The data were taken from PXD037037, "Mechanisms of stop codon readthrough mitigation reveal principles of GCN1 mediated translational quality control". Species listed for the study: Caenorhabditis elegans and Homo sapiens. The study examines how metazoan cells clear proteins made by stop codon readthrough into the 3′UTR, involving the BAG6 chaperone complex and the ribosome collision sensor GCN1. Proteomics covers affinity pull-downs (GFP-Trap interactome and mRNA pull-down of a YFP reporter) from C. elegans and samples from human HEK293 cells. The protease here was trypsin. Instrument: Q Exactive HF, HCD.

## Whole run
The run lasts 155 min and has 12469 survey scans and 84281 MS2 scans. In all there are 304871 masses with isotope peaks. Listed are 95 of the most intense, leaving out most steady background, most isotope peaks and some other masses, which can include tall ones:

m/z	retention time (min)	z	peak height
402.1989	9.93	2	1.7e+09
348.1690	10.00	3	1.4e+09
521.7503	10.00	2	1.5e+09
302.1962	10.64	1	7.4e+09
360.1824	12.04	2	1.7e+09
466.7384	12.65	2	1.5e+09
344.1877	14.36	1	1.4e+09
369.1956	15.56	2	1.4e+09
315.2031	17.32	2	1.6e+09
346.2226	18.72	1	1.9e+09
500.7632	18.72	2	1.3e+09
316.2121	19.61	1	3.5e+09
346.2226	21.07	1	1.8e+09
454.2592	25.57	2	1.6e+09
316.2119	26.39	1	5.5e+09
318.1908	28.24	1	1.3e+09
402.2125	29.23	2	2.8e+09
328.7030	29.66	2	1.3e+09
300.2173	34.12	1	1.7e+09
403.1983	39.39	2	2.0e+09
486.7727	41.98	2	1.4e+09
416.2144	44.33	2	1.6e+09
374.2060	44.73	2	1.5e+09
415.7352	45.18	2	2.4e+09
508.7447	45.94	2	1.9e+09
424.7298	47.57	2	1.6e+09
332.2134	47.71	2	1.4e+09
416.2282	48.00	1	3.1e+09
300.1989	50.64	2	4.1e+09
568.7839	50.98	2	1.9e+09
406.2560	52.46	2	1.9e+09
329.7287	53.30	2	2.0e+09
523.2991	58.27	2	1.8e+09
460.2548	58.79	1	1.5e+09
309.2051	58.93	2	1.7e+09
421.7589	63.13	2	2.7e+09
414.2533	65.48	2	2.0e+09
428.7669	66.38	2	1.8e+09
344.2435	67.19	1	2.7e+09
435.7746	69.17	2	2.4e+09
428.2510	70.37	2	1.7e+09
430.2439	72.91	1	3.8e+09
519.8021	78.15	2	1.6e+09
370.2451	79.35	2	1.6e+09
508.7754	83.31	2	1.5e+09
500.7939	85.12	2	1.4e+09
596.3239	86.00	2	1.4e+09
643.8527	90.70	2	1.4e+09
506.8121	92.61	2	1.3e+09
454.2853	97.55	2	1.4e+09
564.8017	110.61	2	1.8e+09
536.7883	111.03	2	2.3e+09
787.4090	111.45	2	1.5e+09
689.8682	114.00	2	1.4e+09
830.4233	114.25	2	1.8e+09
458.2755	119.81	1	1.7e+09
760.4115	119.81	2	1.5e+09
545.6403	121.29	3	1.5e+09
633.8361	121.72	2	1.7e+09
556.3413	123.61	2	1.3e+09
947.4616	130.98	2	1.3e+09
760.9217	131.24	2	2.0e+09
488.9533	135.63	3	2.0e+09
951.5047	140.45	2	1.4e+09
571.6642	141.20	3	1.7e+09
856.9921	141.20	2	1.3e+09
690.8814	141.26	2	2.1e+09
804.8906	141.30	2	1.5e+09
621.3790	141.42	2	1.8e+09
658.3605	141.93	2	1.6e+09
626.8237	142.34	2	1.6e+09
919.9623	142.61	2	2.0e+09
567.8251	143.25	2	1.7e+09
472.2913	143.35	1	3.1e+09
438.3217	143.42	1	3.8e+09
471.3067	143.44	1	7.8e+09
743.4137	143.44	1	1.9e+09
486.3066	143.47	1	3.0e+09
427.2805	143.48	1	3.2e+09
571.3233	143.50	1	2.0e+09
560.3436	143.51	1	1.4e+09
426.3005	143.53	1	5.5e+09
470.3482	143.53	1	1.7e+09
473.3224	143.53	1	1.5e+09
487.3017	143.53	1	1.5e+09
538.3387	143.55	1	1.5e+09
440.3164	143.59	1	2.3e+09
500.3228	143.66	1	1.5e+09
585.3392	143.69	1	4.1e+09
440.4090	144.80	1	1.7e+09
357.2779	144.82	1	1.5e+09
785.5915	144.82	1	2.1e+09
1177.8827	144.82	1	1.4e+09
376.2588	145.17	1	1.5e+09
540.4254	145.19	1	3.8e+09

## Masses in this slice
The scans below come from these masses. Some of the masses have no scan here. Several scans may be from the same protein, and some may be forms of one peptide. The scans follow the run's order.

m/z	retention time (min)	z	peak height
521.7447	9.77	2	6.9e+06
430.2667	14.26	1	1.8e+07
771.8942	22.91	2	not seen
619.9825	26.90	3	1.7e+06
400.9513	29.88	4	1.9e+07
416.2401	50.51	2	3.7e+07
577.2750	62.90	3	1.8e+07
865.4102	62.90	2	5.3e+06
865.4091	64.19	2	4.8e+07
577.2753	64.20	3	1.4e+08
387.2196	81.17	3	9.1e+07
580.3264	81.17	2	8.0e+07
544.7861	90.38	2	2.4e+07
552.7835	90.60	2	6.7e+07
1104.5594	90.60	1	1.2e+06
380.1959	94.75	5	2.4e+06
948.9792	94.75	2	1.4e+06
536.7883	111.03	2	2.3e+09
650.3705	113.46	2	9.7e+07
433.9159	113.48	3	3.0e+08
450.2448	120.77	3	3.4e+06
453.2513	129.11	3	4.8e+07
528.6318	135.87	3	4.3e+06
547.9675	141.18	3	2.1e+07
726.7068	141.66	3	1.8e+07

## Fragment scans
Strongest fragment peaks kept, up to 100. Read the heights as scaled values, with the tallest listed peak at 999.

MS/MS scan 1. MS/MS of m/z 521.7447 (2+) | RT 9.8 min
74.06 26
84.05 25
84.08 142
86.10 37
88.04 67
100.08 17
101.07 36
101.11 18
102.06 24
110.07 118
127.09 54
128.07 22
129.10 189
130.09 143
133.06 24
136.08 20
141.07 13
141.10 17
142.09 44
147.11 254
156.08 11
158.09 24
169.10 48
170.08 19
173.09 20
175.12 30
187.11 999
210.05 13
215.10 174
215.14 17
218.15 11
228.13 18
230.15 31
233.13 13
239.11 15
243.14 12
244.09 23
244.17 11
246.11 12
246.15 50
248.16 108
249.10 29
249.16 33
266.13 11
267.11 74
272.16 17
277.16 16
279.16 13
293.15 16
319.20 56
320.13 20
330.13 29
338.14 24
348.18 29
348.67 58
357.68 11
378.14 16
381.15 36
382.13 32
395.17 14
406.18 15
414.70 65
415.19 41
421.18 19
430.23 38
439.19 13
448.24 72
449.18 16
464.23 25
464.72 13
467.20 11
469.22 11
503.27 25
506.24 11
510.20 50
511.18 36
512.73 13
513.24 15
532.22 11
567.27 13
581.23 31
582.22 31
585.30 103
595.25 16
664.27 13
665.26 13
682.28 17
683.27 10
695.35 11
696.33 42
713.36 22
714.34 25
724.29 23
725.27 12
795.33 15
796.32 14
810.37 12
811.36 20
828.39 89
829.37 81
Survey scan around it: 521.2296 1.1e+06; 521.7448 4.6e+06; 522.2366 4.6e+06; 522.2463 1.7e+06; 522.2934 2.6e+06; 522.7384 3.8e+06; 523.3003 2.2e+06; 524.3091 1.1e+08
Assignment: DVDQHEATK (99%)
Source protein: Small ribosomal subunit protein eS19 (rps-19, O18650)
Interpreted peaks:
ion	m/z
y1	147.11
y2	248.16
y3	319.20
y4	448.24
y5	585.30
y5^2	293.15
y6	713.36
y7	828.39
y7^2	414.70
y8^2	464.23
b2	215.10
b3	330.13
b5	595.25
b6	724.29
b7	795.33
y1-18	129.10
y1-17	130.09
y2-18	230.15
y4-18	430.23
y6-18	695.35
y6-17	696.33
y6-18^2	348.18
y6-17^2	348.67
y7-18	810.37
y7-17	811.36
y7-17^2	406.18
a1	88.04
a2	187.11
int AT	173.09
int HE-28	239.11
int DQ	244.09
int HE-18	249.10
int QH	266.13
int HE	267.11
int HEA-18	320.13
int HEA	338.14
int DQH	381.15
int QHE	395.17
int DQHE	510.20
imm(T)	74.06
imm(E-18)	84.05
imm(K-17)	84.08
imm(Q)	101.07
imm(K)	101.11
imm(E)	102.06
imm(H)	110.07

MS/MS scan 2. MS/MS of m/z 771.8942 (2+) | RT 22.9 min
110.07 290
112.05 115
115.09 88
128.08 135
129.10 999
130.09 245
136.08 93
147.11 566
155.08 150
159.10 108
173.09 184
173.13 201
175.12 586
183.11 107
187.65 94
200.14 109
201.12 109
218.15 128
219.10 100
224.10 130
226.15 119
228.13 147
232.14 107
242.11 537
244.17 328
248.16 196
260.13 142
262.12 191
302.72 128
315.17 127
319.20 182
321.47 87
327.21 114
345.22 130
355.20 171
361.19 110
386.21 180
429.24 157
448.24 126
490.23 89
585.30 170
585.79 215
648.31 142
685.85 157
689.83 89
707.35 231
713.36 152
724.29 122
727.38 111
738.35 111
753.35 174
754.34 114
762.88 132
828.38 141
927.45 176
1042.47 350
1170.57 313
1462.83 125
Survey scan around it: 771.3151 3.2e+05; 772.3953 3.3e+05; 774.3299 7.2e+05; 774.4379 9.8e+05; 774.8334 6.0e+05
Compared with scan 1, the neutral mass is about 500.30 Da heavier. The peaks in common include that scan's y1, y2, y3, y4, y5, y6 and y7.
Assignment: ATSIKDVDQHEATK (99%)
Source protein: Small ribosomal subunit protein eS19 (rps-19, O18650)
Interpreted peaks:
ion	m/z
y1	147.11
y2	248.16
y3	319.20
y4	448.24
y5	585.30
y6	713.36
y7	828.38
y8	927.45
y9	1042.47
y10	1170.57
y10^2	585.79
y12^2	685.85
b2	173.09
b3	260.13
b12^2	648.31
y1-18	129.10
y1-17	130.09
y13-18^2	727.38
b2-18	155.08
b3-18	242.11
b4-18	355.20
b13-18^2	689.83
p-18^2	762.88
int SI-28	173.13
int SI-18	183.11
int SI	201.12
imm(H)	110.07

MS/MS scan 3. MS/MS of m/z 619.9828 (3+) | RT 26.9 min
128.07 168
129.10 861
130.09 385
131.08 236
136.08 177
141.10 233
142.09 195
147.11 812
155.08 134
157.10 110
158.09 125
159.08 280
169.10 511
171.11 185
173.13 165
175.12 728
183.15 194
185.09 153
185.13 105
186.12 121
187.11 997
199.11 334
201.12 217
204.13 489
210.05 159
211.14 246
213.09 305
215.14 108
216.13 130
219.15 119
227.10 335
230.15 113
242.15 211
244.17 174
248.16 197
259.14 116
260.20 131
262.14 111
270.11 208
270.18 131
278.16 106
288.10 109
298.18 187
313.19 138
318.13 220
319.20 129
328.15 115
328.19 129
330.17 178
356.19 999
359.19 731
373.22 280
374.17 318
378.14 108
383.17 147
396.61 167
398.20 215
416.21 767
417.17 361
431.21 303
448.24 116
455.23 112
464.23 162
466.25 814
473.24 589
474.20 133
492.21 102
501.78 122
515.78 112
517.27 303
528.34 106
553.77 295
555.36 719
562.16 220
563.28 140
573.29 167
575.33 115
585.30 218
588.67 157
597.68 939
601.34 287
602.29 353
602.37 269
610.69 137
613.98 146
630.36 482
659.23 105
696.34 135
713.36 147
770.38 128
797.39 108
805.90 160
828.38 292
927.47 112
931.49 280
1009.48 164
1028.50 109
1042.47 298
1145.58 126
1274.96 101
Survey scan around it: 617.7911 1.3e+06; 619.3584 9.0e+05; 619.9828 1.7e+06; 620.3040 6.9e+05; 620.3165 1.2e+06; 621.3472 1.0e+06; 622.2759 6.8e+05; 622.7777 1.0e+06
Relative to scan 2, the neutral mass is about 315.15 Da heavier. The peaks in common include that scan's y2, y3, y4, y5, y6, y7, y8 and y9. Shifted by that mass, divided by the ion's charge: that scan's b12^2 to 805.90 (b14^2 here).
Assignment: TRATSIK[Carboxymethyl]DVDQHEATK (75%); else none of these (25%)
Source protein: Small ribosomal subunit protein eS19 (rps-19, O18650), if the peptide is right
Interpreted peaks:
ion	m/z
y1	147.11
y2	248.16
y3	319.20
y4	448.24
y5	585.30
y6	713.36
y7	828.38
y8	927.47
y8^2	464.23
y9	1042.47
b5	517.27
b5^2	259.14
b6	630.36
b8	931.49
b8^2	466.25
b9^2	515.78
b10	1145.58
b10^2	573.29
b13^2	770.38
b14^2	805.90
y1-18	129.10
y1-17	130.09
y2-18	230.15
y4-17	431.21
y6-17	696.34
y8-18^2	455.23
b14-17^2	797.39
a6	602.37
p-18^3	613.98

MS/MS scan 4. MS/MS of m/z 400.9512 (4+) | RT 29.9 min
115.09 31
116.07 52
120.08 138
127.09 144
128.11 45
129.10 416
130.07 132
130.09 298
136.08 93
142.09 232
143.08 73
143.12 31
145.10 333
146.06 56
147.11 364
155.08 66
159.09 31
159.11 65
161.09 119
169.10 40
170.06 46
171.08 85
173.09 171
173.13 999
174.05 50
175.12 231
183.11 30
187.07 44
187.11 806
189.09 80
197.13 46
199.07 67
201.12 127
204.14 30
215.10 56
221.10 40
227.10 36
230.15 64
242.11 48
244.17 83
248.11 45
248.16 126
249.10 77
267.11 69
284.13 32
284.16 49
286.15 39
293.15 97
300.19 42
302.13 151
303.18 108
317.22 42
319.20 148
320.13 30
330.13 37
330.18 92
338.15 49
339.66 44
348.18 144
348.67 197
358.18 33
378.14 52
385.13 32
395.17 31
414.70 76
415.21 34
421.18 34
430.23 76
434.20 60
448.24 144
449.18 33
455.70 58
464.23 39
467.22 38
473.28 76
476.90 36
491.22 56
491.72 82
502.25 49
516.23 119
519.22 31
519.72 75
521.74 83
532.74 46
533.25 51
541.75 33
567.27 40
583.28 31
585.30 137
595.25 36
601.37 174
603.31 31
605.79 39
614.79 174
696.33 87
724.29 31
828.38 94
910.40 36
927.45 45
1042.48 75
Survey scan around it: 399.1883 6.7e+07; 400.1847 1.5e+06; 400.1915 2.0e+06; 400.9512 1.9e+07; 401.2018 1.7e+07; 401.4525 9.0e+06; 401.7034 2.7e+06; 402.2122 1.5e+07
Relative to scan 2, the neutral mass is about 58.00 Da heavier. The peaks in common include scan 2's y1, y2, y3, y4, y5, y7, y8 and y9. Shifted by that mass, divided by the ion's charge: that scan's y10^2 to 614.79.
Assignment: ATSIK[Carboxymethyl]DVDQHEATK (75%); else none of these (25%)
Source protein: Small ribosomal subunit protein eS19 (rps-19, O18650), if the peptide is right
Interpreted peaks:
ion	m/z
y1	147.11
y2	248.16
y3	319.20
y4	448.24
y5	585.30
y5^2	293.15
y7	828.38
y7^2	414.70
y8	927.45
y8^2	464.23
y9	1042.48
y9^2	521.74
y10^2	614.79
y12^3	476.90
b2	173.09
y1-18	129.10
y1-17	130.09
y2-18	230.15
y2-17^2	116.07
y4-18	430.23
y6-17	696.33
y6-18^2	348.18
y6-17^2	348.67
y10-18^2	605.79
b2-18	155.08
b3-18	242.11
a2	145.10
int EAT-18	284.13
int EAT	302.13
int HEA-18	320.13
int HEA	338.15
int QHE	395.17
int SIK[Carboxymethyl]D	502.25
int K[Carboxymethyl]DVD	516.23

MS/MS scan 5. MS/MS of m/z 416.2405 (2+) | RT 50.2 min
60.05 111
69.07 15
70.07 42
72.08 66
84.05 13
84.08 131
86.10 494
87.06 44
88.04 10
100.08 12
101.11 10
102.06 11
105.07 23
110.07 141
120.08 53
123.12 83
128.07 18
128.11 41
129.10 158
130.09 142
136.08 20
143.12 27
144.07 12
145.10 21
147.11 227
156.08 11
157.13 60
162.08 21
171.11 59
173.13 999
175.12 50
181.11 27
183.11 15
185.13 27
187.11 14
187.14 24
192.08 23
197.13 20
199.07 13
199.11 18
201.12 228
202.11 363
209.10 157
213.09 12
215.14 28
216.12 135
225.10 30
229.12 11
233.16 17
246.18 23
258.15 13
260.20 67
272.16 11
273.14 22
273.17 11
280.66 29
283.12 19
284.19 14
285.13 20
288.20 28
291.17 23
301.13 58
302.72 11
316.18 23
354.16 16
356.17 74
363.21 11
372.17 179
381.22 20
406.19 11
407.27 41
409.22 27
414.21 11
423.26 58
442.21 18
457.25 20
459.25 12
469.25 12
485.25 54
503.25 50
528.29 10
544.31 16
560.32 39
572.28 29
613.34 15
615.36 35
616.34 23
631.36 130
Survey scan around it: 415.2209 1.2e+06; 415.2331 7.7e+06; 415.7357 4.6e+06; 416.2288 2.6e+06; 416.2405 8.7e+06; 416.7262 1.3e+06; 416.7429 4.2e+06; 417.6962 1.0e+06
Assignment: SIAH[Oxidation]FLK (50%); else none of these (50%)
Source protein: Small ribosomal subunit protein eS19 (rps-19, O18650), if the peptide is right
Interpreted peaks:
ion	m/z
y1	147.11
y2	260.20
y3	407.27
y4	560.32
y4^2	280.66
y5	631.36
y5^2	316.18
b2	201.12
b3	272.16
b5	572.28
y1-18	129.10
y1-17	130.09
b2-18	183.11
a1	60.05
a2	173.13
int IA-28	157.13
int IA	185.13
int AH[Oxidation]	225.10
int H[Oxidation]F-28	273.14
int H[Oxidation]F	301.13
int AH[Oxidation]F	372.17
int H[Oxidation]FL	414.21
int IAH[Oxidation]F	485.25
imm(K-17)	84.08
imm(L/I)	86.10
imm(K)	101.11
imm(H)	110.07
imm(F)	120.08

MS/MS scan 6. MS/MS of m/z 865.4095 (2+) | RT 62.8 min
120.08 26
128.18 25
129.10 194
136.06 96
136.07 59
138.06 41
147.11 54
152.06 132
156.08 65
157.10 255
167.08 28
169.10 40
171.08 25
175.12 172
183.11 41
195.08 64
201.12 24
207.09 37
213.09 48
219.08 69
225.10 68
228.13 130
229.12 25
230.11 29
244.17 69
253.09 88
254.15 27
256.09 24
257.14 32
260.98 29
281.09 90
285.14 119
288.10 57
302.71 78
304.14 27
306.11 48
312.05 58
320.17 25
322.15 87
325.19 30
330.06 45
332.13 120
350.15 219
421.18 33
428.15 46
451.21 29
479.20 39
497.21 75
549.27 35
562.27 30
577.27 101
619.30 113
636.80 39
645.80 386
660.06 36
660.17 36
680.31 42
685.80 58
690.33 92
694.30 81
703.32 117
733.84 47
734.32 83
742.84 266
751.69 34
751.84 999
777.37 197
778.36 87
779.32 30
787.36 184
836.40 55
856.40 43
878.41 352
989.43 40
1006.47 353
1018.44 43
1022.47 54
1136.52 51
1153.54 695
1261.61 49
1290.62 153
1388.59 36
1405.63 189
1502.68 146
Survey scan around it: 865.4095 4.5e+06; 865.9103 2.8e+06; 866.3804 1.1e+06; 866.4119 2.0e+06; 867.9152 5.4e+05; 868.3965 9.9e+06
Assignment: GVAPN[Deamidated]HFQTSAGNC[Carbamidomethyl]LR (99%)
Source protein: Small ribosomal subunit protein eS19 (rps-19, O18650)
Interpreted peaks:
ion	m/z
y1	175.12
y4	562.27
y5	619.30
y6	690.33
y7	777.37
y8	878.41
y9	1006.47
y10	1153.54
y11^2	645.80
y12	1405.63
y12^2	703.32
y13	1502.68
y13^2	751.84
y14^2	787.36
b2	157.10
b3	228.13
b4	325.19
b6	577.27
b15^2	778.36
y10-17	1136.52
y11-18^2	636.80
y12-17	1388.59
y12-18^2	694.30
y13-18^2	742.84
b10-18	1022.47
a2	129.10
p-18^2	856.40
int AP	169.10
int PN[Deamidated]	213.09
int N[Deamidated]H-28	225.10
int QT	230.11
int N[Deamidated]H	253.09
int HF-28	257.14
int HF	285.14
int PN[Deamidated]H	350.15
int APN[Deamidated]H	421.18
int PN[Deamidated]HF	497.21
imm(F)	120.08

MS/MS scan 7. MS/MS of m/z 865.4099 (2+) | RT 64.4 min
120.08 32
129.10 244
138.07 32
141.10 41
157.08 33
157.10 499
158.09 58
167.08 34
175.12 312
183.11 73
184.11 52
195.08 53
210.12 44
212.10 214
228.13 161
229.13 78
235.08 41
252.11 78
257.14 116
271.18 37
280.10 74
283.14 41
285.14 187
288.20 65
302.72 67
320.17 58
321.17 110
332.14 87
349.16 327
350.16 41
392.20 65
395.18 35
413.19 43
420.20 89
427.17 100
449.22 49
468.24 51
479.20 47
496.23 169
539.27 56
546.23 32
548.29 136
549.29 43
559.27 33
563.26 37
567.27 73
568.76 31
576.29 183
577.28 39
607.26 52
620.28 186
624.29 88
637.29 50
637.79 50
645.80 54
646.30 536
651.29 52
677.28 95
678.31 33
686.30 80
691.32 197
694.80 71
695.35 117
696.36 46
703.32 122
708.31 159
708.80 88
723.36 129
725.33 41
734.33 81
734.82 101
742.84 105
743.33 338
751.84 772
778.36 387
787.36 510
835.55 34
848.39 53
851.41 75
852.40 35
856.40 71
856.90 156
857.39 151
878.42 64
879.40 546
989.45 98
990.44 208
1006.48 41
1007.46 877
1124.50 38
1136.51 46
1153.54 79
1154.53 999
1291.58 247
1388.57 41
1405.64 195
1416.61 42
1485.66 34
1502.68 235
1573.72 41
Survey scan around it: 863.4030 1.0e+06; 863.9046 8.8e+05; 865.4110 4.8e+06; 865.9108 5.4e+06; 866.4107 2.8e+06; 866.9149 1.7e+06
Same precursor as scan 6, but 2 min later. A modification may sit on another residue here, which would move the fragments between the two sites. Shared peaks include scan 6's b2, b3, y1, y12, y12^2, y13, y13^2 and y14^2.
Assignment: GVAPNHFQTSAGN[Deamidated]C[Carbamidomethyl]LR (90%)
Source protein: Small ribosomal subunit protein eS19 (rps-19, O18650)
Interpreted peaks:
ion	m/z
y1	175.12
y2	288.20
y4	563.26
y5	620.28
y6	691.32
y7	778.36
y8	879.40
y9	1007.46
y10	1154.53
y11	1291.58
y11^2	646.30
y12	1405.64
y12^2	703.32
y13	1502.68
y13^2	751.84
y14	1573.72
y14^2	787.36
b2	157.10
b3	228.13
b6	576.29
b7	723.36
b8	851.41
y1-17	158.09
y2-17	271.18
y4-17	546.23
y9-18	989.45
y9-17	990.44
y10-18	1136.51
y10-18^2	568.76
y11-18^2	637.29
y11-17^2	637.79
y12-17^2	694.80
y13-17	1485.66
y13-18^2	742.84
y13-17^2	743.33
b3-18	210.12
b6-17	559.27
a2	129.10
a6	548.29
p-18^2	856.40
p-17^2	856.90
int PN-28	184.11
int PN	212.10
int NH	252.11
int HF-28	257.14
int APN	283.14
int HF	285.14
int PNH	349.16
int HFQ	413.19
int APNH	420.20
int PNHF	496.23
int PNHFQ	624.29
imm(F)	120.08

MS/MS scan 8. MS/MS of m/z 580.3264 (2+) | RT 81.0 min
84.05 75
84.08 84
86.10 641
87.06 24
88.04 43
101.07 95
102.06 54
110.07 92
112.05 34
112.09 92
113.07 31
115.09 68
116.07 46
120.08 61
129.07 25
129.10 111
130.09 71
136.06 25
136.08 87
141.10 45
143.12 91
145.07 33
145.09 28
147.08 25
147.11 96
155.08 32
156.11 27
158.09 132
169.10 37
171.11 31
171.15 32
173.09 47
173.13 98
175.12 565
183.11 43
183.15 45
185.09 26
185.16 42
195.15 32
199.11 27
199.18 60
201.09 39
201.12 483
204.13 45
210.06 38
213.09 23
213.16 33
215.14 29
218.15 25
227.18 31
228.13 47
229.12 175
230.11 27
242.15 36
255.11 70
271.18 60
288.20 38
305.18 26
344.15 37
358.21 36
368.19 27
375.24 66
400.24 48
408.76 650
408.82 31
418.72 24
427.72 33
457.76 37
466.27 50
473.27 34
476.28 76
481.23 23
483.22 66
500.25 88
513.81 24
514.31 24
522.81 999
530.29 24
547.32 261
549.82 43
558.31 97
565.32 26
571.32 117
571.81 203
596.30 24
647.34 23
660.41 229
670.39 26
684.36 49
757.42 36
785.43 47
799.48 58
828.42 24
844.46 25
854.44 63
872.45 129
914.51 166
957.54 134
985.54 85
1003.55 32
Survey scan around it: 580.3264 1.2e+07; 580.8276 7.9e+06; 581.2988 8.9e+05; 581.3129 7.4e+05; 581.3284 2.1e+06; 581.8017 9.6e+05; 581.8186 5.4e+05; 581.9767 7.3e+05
Assignment: DLDRIATSLR (99%)
Source protein: Small ribosomal subunit protein eS19 (rps-19, O18650)
Interpreted peaks:
ion	m/z
y1	175.12
y2	288.20
y3	375.24
y4	476.28
y5	547.32
y6	660.41
y7^2	408.76
y8^2	466.27
y9^2	522.81
b2	229.12
b3	344.15
b4	500.25
b6	684.36
b8	872.45
b9	985.54
y1-17	158.09
y2-17	271.18
y3-17	358.21
y7-17	799.48
y7-17^2	400.24
y8-17	914.51
y8-17^2	457.76
y9-18^2	513.81
b4-17	483.22
b5-17	596.30
b8-18	854.44
b8-18^2	427.72
a1	88.04
a2	201.12
a8	844.46
a9	957.54
p-18^2	571.32
p-17^2	571.81
int AT-18	155.08
int AT	173.09
imm(L/I)	86.10
imm(R-17)	112.09

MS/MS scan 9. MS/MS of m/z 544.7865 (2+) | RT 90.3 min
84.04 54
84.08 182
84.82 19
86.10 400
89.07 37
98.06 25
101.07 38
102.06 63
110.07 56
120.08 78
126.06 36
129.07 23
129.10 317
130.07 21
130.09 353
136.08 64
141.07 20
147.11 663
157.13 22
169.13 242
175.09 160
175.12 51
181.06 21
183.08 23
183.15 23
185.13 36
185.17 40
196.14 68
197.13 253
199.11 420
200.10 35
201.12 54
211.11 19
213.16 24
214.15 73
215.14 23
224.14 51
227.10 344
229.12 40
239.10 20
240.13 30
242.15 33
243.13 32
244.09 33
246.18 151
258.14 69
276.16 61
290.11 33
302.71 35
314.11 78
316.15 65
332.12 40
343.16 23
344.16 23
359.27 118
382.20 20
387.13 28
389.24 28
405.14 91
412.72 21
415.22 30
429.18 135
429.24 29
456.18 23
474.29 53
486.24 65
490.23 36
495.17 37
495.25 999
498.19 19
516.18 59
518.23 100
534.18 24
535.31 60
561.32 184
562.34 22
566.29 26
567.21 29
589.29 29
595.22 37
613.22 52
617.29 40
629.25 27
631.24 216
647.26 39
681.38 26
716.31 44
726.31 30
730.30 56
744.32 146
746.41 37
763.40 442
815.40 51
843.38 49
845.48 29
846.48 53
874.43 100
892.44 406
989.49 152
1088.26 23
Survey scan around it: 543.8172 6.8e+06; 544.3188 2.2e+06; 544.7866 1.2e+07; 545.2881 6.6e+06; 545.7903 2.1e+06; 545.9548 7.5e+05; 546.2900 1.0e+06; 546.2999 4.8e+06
Assignment: VPEW[Oxidation]SDLVK (90%)
Source protein: Small ribosomal subunit protein eS19 (rps-19, O18650)
Interpreted peaks:
ion	m/z
y1	147.11
y2	246.18
y3	359.27
y4	474.29
y5	561.32
y6	763.40
y6^2	382.20
y7	892.44
y8	989.49
y8^2	495.25
b2	197.13
b6	730.30
b7	843.38
y1-18	129.10
y1-17	130.09
y7-18	874.43
y8-18^2	486.24
a2	169.13
a7	815.40
int LV-28	185.17
int PE-28	199.11
int DL-28	201.12
int LV	213.16
int PE	227.10
int DL	229.12
int W[Oxidation]S	290.11
int EW[Oxidation]-18	314.11
int SDL	316.15
int EW[Oxidation]	332.12
int W[Oxidation]SD-18	387.13
int W[Oxidation]SD	405.14
int SDLV	415.22
int PEW[Oxidation]	429.18
int W[Oxidation]SDL	518.23
int EW[Oxidation]SD	534.18
int PEW[Oxidation]SD	631.24
int PEW[Oxidation]SDL	744.32
imm(E-18)	84.04
imm(K-17)	84.08
imm(L/I)	86.10
imm(E)	102.06

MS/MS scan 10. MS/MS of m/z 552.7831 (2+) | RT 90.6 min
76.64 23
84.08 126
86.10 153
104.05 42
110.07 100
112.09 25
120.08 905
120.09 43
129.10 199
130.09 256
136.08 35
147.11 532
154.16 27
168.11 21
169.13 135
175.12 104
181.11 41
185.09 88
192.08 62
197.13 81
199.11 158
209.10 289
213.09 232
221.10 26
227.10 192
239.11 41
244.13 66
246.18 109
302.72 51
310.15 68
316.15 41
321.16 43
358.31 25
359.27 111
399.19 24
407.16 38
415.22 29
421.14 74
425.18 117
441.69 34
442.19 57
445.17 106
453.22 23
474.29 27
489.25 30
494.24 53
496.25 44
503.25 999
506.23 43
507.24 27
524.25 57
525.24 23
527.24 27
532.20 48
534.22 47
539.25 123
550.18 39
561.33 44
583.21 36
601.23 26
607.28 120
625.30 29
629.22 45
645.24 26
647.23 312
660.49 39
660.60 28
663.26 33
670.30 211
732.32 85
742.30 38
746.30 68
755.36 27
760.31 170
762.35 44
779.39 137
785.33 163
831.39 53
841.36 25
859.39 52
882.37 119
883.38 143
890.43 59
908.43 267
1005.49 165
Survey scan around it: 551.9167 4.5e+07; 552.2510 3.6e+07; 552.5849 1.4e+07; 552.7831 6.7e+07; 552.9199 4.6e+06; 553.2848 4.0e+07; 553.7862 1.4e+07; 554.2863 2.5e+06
Compared with scan 9, the neutral mass is about 15.99 Da heavier. Recurring here: that scan's b2, y1, y2, y3, y4 and y5. Shifted by that mass: that scan's b6 to 746.30, b7 to 859.39, y6 to 779.39, y7 to 908.43, y8 to 1005.49.
Assignment: VPEW[Dioxidation]SDLVK (90%)
Source protein: Small ribosomal subunit protein eS19 (rps-19, O18650)
Interpreted peaks:
ion	m/z
y1	147.11
y2	246.18
y3	359.27
y4	474.29
y5	561.33
y6	779.39
y7	908.43
y8	1005.49
y8^2	503.25
b2	197.13
b6	746.30
b7	859.39
y1-18	129.10
y1-17	130.09
y6-17	762.35
y7-18	890.43
y8-18^2	494.24
b7-18	841.36
a2	169.13
a7	831.39
int SDL	316.15
int SDLV	415.22
int W[Dioxidation]SD	421.14
int PEW[Dioxidation]	445.17
int PEW[Dioxidation]S	532.20
int W[Dioxidation]SDL	534.22
int EW[Dioxidation]SD	550.18
int PEW[Dioxidation]SD	647.23
int PEW[Dioxidation]SDL	760.31
imm(K-17)	84.08
imm(L/I)	86.10

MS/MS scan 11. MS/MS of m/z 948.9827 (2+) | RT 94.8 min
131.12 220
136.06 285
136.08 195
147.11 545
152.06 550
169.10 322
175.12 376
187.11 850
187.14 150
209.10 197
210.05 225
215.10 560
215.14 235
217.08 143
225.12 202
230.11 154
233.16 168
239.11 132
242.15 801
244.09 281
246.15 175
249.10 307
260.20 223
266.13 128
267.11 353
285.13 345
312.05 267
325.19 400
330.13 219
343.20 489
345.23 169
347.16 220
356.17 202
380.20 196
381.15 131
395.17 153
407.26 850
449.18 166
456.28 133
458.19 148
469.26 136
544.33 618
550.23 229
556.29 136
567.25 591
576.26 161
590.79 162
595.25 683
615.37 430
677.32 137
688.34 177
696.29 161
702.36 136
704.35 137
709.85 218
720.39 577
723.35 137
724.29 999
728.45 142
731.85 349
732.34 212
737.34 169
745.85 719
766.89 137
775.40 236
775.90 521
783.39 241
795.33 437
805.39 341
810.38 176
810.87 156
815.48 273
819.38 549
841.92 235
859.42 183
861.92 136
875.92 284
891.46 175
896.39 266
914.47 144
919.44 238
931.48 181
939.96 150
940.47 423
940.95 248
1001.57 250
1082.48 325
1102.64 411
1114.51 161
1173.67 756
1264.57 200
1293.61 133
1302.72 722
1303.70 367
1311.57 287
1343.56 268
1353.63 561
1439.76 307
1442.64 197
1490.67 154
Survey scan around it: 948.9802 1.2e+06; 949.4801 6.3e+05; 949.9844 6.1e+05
Against scan 1, the neutral mass is about 854.48 Da heavier. Shared peaks include that scan's b2, b3, b5, b6, b7 and y1. Moved by the same mass, divided by the ion's charge: scan 1's y2 to 1102.64 (y9 here), y3 to 1173.67 (y10 here), y4 to 1302.72 (y11 here), y5 to 1439.76 (y12 here), y5^2 to 720.39 (y12^2 here).
Assignment: DVDQHEATK[Carboxymethyl]SIAHFLK (75%); else none of these (25%)
Source protein: Small ribosomal subunit protein eS19 (rps-19, O18650), if the peptide is right
Interpreted peaks:
ion	m/z
y1	147.11
y2	260.20
y3	407.26
y4	544.33
y5	615.37
y6	728.45
y7	815.48
y8	1001.57
y9	1102.64
y10	1173.67
y11	1302.72
y12	1439.76
y12^2	720.39
y14^2	841.92
y15^2	891.46
b2	215.10
b3	330.13
b4	458.19
b5	595.25
b6	724.29
b7	795.33
b9	1082.48
b12	1353.63
b12^2	677.32
b13	1490.67
b13^2	745.85
b14^2	819.38
b15^2	875.92
y13-18^2	775.40
y13-17^2	775.90
b10-18^2	576.26
b11-18	1264.57
b13-17^2	737.34
b14-18^2	810.38
b14-17^2	810.87
a2	187.11
a5	567.25
a6	696.29
p-18^2	939.96
p-17^2	940.47
int AH	209.10
int HE-28	239.11
int DQ	244.09
int HE-18	249.10
int QH	266.13
int HE	267.11
int HF	285.13
int AHF	356.17
int QHE	395.17

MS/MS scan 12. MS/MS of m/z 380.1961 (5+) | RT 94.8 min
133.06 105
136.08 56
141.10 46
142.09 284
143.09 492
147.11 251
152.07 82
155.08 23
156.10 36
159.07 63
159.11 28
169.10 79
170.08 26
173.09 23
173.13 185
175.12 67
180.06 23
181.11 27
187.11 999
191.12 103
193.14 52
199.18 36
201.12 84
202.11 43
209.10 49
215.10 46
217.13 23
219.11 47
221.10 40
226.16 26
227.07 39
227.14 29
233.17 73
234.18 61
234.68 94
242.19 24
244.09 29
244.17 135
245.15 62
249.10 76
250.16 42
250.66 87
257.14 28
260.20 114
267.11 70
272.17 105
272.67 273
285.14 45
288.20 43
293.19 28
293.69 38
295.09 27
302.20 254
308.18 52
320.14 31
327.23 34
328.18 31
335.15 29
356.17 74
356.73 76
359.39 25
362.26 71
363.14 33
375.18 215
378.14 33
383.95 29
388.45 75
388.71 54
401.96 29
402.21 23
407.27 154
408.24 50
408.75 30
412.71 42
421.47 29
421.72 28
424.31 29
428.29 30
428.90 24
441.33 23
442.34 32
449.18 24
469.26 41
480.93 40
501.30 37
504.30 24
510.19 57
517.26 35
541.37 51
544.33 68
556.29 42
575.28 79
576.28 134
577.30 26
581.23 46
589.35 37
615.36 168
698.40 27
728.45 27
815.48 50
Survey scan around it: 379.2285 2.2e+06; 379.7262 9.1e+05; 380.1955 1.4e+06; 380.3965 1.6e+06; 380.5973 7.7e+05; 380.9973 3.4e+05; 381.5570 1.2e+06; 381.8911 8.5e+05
Assignment: DVDQHEATK[Carboxymethyl]SIAHFLK (70%); else none of these (30%)
Source protein: Small ribosomal subunit protein eS19 (rps-19, O18650), if the peptide is right
Interpreted peaks:
ion	m/z
y1	147.11
y2	260.20
y3	407.27
y4	544.33
y4^2	272.67
y5	615.36
y5^2	308.18
y6	728.45
y7	815.48
y8^2	501.30
b2	215.10
y2-18	242.19
a2	187.11
int AHF	356.17
int IAHF	469.26
int DQHE	510.19

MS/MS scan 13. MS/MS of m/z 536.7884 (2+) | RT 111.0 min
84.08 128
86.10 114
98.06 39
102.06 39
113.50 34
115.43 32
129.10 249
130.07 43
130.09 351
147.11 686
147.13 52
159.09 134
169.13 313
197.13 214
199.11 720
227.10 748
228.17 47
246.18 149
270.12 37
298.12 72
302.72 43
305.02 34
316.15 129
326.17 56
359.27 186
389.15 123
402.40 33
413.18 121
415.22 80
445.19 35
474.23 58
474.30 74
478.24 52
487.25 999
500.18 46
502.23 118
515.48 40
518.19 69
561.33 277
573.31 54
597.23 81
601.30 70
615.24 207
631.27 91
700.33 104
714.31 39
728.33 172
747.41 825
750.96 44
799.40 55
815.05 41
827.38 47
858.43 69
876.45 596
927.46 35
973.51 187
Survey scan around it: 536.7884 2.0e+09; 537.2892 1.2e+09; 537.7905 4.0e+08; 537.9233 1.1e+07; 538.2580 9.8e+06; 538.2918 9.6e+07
Against scan 9, the neutral mass is about 16.00 Da lighter. Shared peaks include scan 9's b2, y1, y2, y3, y4 and y5. Shifted by that mass, divided by the ion's charge: that scan's b6 to 714.31, y6 to 747.41, y7 to 876.45, y8 to 973.51, y8^2 to 487.25.
Assignment: VPEWSDLVK (99%)
Source protein: Small ribosomal subunit protein eS19 (rps-19, O18650)
Interpreted peaks:
ion	m/z
y1	147.11
y2	246.18
y3	359.27
y4	474.30
y5	561.33
y6	747.41
y7	876.45
y8	973.51
y8^2	487.25
b2	197.13
b3	326.17
b6	714.31
y1-18	129.10
y1-17	130.09
y2-18	228.17
y7-18	858.43
y8-18^2	478.24
a2	169.13
int PE-28	199.11
int PE	227.10
int SDL	316.15
int WSD	389.15
int PEW	413.18
int SDLV	415.22
int WSDL	502.23
int EWSD	518.19
int PEWSD	615.24
int PEWSDL	728.33
imm(K-17)	84.08
imm(L/I)	86.10
imm(E)	102.06
imm(W)	159.09

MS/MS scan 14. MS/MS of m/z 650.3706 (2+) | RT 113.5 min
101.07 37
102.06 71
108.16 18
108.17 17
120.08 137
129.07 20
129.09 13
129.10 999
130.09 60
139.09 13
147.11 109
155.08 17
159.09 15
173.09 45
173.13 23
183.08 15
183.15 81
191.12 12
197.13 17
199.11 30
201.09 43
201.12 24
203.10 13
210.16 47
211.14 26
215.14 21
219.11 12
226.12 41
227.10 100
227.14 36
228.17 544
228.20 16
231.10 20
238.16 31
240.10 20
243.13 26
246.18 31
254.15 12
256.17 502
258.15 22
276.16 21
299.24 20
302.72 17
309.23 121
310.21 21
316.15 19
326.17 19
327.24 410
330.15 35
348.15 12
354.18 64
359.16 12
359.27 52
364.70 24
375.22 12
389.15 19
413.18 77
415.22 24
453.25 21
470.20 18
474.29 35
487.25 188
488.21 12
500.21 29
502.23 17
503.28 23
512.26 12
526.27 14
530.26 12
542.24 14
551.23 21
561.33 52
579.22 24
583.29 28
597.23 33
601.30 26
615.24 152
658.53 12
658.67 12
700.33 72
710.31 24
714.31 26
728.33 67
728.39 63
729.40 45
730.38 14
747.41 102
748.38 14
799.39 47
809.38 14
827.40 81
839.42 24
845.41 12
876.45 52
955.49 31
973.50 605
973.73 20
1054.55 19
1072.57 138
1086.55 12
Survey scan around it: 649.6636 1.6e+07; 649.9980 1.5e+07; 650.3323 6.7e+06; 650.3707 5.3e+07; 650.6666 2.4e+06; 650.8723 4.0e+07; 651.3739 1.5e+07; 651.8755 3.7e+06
Against scan 13, this peptide measures about 227.16 Da heavier. Recurring here: that scan's y2, y3, y4, y5, y6, y7, y8 and y8^2.
Assignment: VKVPEWSDLVK (99%)
Source protein: Small ribosomal subunit protein eS19 (rps-19, O18650)
Interpreted peaks:
ion	m/z
y1	147.11
y2	246.18
y3	359.27
y4	474.29
y5	561.33
y6	747.41
y7	876.45
y8	973.50
y8^2	487.25
y9	1072.57
b2	228.17
b3	327.24
b9	1054.55
y1-18	129.10
y1-17	130.09
y6-17	730.38
y8-18	955.49
b2-18	210.16
b2-17	211.14
b3-18	309.23
b3-17	310.21
a3	299.24
int VP	197.13
int PE-28	199.11
int PE	227.10
int SDL	316.15
int VPE	326.17
int WSD	389.15
int PEW	413.18
int SDLV	415.22
int PEWS	500.21
int WSDL	502.23
int PEWSD	615.24
int PEWSDL	728.33
imm(E)	102.06
imm(W)	159.09
Looks chimeric with: EAFASLELTEQPQQVEK, 3+, precursor 649.66. Ions: b2 201.09, y2 276.16, b3 348.15, y3 375.22, y4 503.28, y6 728.39

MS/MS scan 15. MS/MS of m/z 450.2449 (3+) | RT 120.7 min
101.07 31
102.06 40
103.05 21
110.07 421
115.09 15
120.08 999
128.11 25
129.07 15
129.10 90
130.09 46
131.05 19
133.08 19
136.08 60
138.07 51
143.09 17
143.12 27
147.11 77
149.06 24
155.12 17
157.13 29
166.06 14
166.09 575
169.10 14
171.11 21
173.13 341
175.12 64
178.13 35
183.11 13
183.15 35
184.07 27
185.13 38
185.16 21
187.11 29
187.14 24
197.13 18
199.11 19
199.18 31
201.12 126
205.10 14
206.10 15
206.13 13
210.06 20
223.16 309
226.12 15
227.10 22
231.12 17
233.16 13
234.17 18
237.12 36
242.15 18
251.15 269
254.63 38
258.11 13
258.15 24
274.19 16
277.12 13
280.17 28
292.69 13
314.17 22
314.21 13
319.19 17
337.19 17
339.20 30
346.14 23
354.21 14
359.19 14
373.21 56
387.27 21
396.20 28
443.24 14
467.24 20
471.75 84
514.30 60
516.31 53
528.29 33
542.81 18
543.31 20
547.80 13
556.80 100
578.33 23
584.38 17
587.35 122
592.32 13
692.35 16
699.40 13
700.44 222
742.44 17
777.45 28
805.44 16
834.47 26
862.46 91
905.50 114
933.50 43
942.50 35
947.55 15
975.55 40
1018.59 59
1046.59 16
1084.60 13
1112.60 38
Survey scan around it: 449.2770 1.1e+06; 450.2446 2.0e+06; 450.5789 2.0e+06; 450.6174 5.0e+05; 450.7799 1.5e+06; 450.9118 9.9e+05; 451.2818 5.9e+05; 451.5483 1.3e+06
Assignment: HLYFRPAGIGAF (99%)
Source protein: Small ribosomal subunit protein eS19 (rps-19, O18650)
Interpreted peaks:
ion	m/z
y1	166.09
y2	237.12
b2	251.15
b5^2	359.19
b7^2	443.24
b8	942.50
b8^2	471.75
b9^2	528.29
b10	1112.60
b10^2	556.80
b11^2	592.32
b3-18	396.20
b10-18^2	547.80
a2	223.16
a10	1084.60
int AG-28	101.07
int AG	129.07
int GI-28	143.12
int PA	169.10
int GI	171.11
int PAG	226.12
int AGI	242.15
int PAGI	339.20
int YFR	467.24
imm(H)	110.07
imm(F)	120.08
imm(Y)	136.08

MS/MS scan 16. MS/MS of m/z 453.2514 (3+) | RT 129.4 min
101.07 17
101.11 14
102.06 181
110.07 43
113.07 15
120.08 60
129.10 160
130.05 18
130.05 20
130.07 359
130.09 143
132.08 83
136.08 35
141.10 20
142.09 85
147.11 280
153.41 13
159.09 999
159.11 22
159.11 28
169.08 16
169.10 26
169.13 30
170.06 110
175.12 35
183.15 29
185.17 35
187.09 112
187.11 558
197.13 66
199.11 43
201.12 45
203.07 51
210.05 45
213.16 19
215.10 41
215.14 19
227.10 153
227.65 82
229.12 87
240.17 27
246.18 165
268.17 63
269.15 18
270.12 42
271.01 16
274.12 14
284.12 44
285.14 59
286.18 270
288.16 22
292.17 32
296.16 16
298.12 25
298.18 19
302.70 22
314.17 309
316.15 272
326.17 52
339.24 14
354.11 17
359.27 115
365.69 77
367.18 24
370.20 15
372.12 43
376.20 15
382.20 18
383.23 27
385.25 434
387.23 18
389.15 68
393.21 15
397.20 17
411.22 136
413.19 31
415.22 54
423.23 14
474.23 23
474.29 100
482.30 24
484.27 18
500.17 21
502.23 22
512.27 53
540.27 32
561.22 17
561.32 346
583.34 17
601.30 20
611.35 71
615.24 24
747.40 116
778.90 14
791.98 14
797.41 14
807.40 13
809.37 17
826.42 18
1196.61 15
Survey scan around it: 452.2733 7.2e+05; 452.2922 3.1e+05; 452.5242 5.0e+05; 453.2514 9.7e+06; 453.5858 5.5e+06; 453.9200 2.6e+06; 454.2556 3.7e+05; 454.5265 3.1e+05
Compared with scan 14, this peptide measures about 58.01 Da heavier. Recurring here: scan 14's y1, y2, y3, y4, y5 and y6. Moved by the same mass: scan 14's b2 to 286.18, b3 to 385.25.
Assignment: VK[Carboxymethyl]VPEWSDLVK (75%); else none of these (25%)
Source protein: Small ribosomal subunit protein eS19 (rps-19, O18650), if the peptide is right
Interpreted peaks:
ion	m/z
y1	147.11
y2	246.18
y3	359.27
y4	474.29
y5	561.32
y6	747.40
b2	286.18
b3	385.25
b4	482.30
b5	611.35
y1-18	129.10
y1-17	130.09
y6-17^2	365.69
b2-18	268.17
b2-17	269.15
a5	583.34
int VP-28	169.13
int LV-28	185.17
int VP	197.13
int PE-28	199.11
int DL-28	201.12
int SD	203.07
int LV	213.16
int PE	227.10
int DL	229.12
int WS	274.12
int SDL	316.15
int VPE	326.17
int K[Carboxymethyl]VP	383.23
int WSD	389.15
int SDLV	415.22
int WSDL	502.23
int K[Carboxymethyl]VPE	512.27
int PEWSD	615.24
imm(K)	101.11
imm(E)	102.06
imm(W)	159.09

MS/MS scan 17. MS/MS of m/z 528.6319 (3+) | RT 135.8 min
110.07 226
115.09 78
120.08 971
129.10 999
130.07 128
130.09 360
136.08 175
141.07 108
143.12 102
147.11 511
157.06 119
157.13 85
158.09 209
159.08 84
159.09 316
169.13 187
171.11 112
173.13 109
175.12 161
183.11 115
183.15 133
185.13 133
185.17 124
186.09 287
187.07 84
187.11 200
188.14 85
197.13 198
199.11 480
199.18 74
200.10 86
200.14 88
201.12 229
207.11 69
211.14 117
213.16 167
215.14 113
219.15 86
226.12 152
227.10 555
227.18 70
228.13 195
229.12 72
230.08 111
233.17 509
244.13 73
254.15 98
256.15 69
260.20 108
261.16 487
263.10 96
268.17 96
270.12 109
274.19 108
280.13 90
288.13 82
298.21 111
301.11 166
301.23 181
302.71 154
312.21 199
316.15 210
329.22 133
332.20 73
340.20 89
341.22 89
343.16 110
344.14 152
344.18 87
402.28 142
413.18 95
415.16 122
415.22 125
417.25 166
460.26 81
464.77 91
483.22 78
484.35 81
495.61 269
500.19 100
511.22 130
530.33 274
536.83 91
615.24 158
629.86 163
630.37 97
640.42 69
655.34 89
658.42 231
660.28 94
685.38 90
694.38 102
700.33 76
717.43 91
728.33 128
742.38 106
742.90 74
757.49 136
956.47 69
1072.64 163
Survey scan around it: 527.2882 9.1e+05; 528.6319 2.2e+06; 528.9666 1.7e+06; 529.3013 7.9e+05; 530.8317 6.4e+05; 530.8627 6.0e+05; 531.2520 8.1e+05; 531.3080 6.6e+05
Relative to scan 13, the neutral mass is about 511.31 Da heavier. The peaks in common include that scan's b2 and y1. Shifted by that mass, divided by the ion's charge: that scan's y2 to 757.49 (y7 here), y5 to 1072.64 (y10 here), y8^2 to 742.90 (y13^2 here).
Assignment: VPEWSDLVKLGVNK (99%)
Source protein: Small ribosomal subunit protein eS19 (rps-19, O18650)
Interpreted peaks:
ion	m/z
y1	147.11
y2	261.16
y4	417.25
y5	530.33
y6	658.42
y7	757.49
y10	1072.64
y10^2	536.83
y11^2	629.86
y12^2	694.38
y13^2	742.90
y13^3	495.61
b2	197.13
y1-18	129.10
y1-17	130.09
y2-17	244.13
y12-18^2	685.38
a2	169.13
int SDL	316.15
int PEW	413.18
int SDLV	415.22
int PEWSD	615.24
imm(W)	159.09

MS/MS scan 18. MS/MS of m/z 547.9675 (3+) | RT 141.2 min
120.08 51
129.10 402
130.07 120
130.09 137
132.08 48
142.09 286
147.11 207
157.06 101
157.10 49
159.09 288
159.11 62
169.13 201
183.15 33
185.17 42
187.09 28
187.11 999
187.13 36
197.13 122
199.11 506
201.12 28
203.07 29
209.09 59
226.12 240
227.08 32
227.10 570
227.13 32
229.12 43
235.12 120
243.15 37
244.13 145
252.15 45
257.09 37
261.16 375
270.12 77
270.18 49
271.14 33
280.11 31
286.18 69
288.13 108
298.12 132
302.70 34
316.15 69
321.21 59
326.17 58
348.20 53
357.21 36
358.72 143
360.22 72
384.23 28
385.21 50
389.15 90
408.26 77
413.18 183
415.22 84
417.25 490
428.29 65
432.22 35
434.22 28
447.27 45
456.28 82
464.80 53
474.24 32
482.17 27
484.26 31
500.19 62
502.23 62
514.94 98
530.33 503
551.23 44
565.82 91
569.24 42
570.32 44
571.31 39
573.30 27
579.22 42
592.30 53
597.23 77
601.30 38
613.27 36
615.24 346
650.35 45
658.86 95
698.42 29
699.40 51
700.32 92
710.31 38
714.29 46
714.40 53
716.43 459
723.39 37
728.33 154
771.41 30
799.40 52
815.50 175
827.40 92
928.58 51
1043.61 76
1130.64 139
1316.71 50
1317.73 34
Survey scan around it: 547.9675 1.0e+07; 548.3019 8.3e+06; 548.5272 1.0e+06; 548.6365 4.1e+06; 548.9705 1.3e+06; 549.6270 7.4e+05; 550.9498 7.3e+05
Compared with scan 17, the neutral mass is about 58.01 Da heavier. The peaks in common include scan 17's b2, y1, y2, y4 and y5. Moved by the same mass, divided by the ion's charge: that scan's y6 to 716.43, y7 to 815.50, y10 to 1130.64, y10^2 to 565.82, y11^2 to 658.86.
Assignment: VPEWSDLVK[Carboxymethyl]LGVNK (75%); else none of these (25%)
Source protein: Small ribosomal subunit protein eS19 (rps-19, O18650), if the peptide is right
Interpreted peaks:
ion	m/z
y1	147.11
y2	261.16
y3	360.22
y4	417.25
y5	530.33
y6	716.43
y6^2	358.72
y7	815.50
y7^2	408.26
y8	928.58
y8^2	464.80
y9	1043.61
y10	1130.64
y10^2	565.82
y11	1316.71
y11^2	658.86
y12^2	723.39
y13^3	514.94
b2	197.13
b3	326.17
b7	827.40
y1-18	129.10
y1-17	130.09
y2-18	243.15
y2-17	244.13
y6-17	699.40
y8-17^2	456.28
y11-17^2	650.35
a2	169.13
a7	799.40
int LGV	270.18
int GVN	271.14
int SDL	316.15
int K[Carboxymethyl]LG	357.21
int LGVN	384.23
int WSD	389.15
int PEW	413.18
int WSDL	502.23
int PEWSD	615.24
int PEWSDL	728.33
imm(W)	159.09

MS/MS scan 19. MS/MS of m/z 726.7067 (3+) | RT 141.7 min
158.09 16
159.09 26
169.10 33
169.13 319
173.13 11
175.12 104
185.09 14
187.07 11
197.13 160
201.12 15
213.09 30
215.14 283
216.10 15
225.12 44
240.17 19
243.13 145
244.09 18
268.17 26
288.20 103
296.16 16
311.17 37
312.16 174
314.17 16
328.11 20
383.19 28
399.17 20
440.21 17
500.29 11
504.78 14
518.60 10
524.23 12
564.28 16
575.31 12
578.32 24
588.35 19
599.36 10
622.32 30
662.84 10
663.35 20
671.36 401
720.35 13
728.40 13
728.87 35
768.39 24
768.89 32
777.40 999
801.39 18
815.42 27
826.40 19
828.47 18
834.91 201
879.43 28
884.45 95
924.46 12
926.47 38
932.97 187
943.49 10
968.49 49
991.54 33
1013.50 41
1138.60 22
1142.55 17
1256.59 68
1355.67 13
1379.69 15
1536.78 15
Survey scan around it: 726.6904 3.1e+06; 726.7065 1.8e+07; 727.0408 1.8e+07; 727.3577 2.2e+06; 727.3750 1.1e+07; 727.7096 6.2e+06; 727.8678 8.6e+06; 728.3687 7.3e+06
Assignment: ELAPVDPDWFYTRAASLAR (99%)
Source protein: Small ribosomal subunit protein eS19 (rps-19, O18650)
Interpreted peaks:
ion	m/z
y1	175.12
y6	588.35
y9^2	504.78
y10^2	578.32
y11^2	671.36
y12^2	728.87
y13^2	777.40
y14^2	834.91
y15^2	884.45
y16^2	932.97
y16^3	622.32
y17^2	968.49
b2	243.13
b3	314.17
y1-17	158.09
y5-17	500.29
y8-17	828.47
y9-17	991.54
y10-17	1138.60
y11-17^2	662.84
y12-17^2	720.35
y13-18^2	768.39
y13-17^2	768.89
y14-17^2	826.40
y16-17^2	924.46
b2-18	225.12
b3-18	296.16
a2	215.14
int AP	169.10
int PV-28	169.13
int SL-28	173.13
int DP-28	185.09
int PV	197.13
int SL	201.12
int DP	213.09
int APV	268.17
int PVD	312.16
int DPD	328.11
int APVD	383.19
int PDW	399.17
int PVDPD	524.23
imm(W)	159.09

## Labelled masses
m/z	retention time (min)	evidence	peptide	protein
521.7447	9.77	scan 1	DVDQHEATK	rps-19
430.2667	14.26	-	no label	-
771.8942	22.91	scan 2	ATSIKDVDQHEATK	rps-19
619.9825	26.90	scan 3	TRATSIK[Carboxymethyl]DVDQHEATK (uncertain)	rps-19, if the peptide is right
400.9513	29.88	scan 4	ATSIK[Carboxymethyl]DVDQHEATK (uncertain)	rps-19, if the peptide is right
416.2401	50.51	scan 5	SIAH[Oxidation]FLK (only a guess)	rps-19, if the peptide is right
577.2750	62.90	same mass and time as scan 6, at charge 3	GVAPN[Deamidated]HFQTSAGNC[Carbamidomethyl]LR	rps-19
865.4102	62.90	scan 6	GVAPN[Deamidated]HFQTSAGNC[Carbamidomethyl]LR	rps-19
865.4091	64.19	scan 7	GVAPNHFQTSAGN[Deamidated]C[Carbamidomethyl]LR	rps-19
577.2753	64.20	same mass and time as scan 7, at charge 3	GVAPNHFQTSAGN[Deamidated]C[Carbamidomethyl]LR	rps-19
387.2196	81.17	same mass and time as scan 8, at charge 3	DLDRIATSLR	rps-19
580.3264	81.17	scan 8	DLDRIATSLR	rps-19
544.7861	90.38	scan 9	VPEW[Oxidation]SDLVK	rps-19
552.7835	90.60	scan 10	VPEW[Dioxidation]SDLVK	rps-19
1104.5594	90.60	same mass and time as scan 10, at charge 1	VPEW[Dioxidation]SDLVK	rps-19
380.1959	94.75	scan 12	DVDQHEATK[Carboxymethyl]SIAHFLK (uncertain)	rps-19, if the peptide is right
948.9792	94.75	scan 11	DVDQHEATK[Carboxymethyl]SIAHFLK (uncertain)	rps-19, if the peptide is right
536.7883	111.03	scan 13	VPEWSDLVK	rps-19
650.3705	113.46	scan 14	VKVPEWSDLVK	rps-19
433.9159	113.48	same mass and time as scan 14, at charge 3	VKVPEWSDLVK	rps-19
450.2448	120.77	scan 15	HLYFRPAGIGAF	rps-19
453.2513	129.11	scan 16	VK[Carboxymethyl]VPEWSDLVK (uncertain)	rps-19, if the peptide is right
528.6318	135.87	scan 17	VPEWSDLVKLGVNK	rps-19
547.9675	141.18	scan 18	VPEWSDLVK[Carboxymethyl]LGVNK (uncertain)	rps-19, if the peptide is right
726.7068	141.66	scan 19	ELAPVDPDWFYTRAASLAR	rps-19

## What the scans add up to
- Scans 1, 2, 6, 7, 8, 9, 10, 13, 14, 15, 17 and 19: 9 peptides of Small ribosomal subunit protein eS19 (rps-19, O18650). These scans cover residues 4-17, 29-75, 86-101 and 131-140 of its 146 residues. Scans 3, 4, 5, 11, 12, 16 and 18 may belong here too.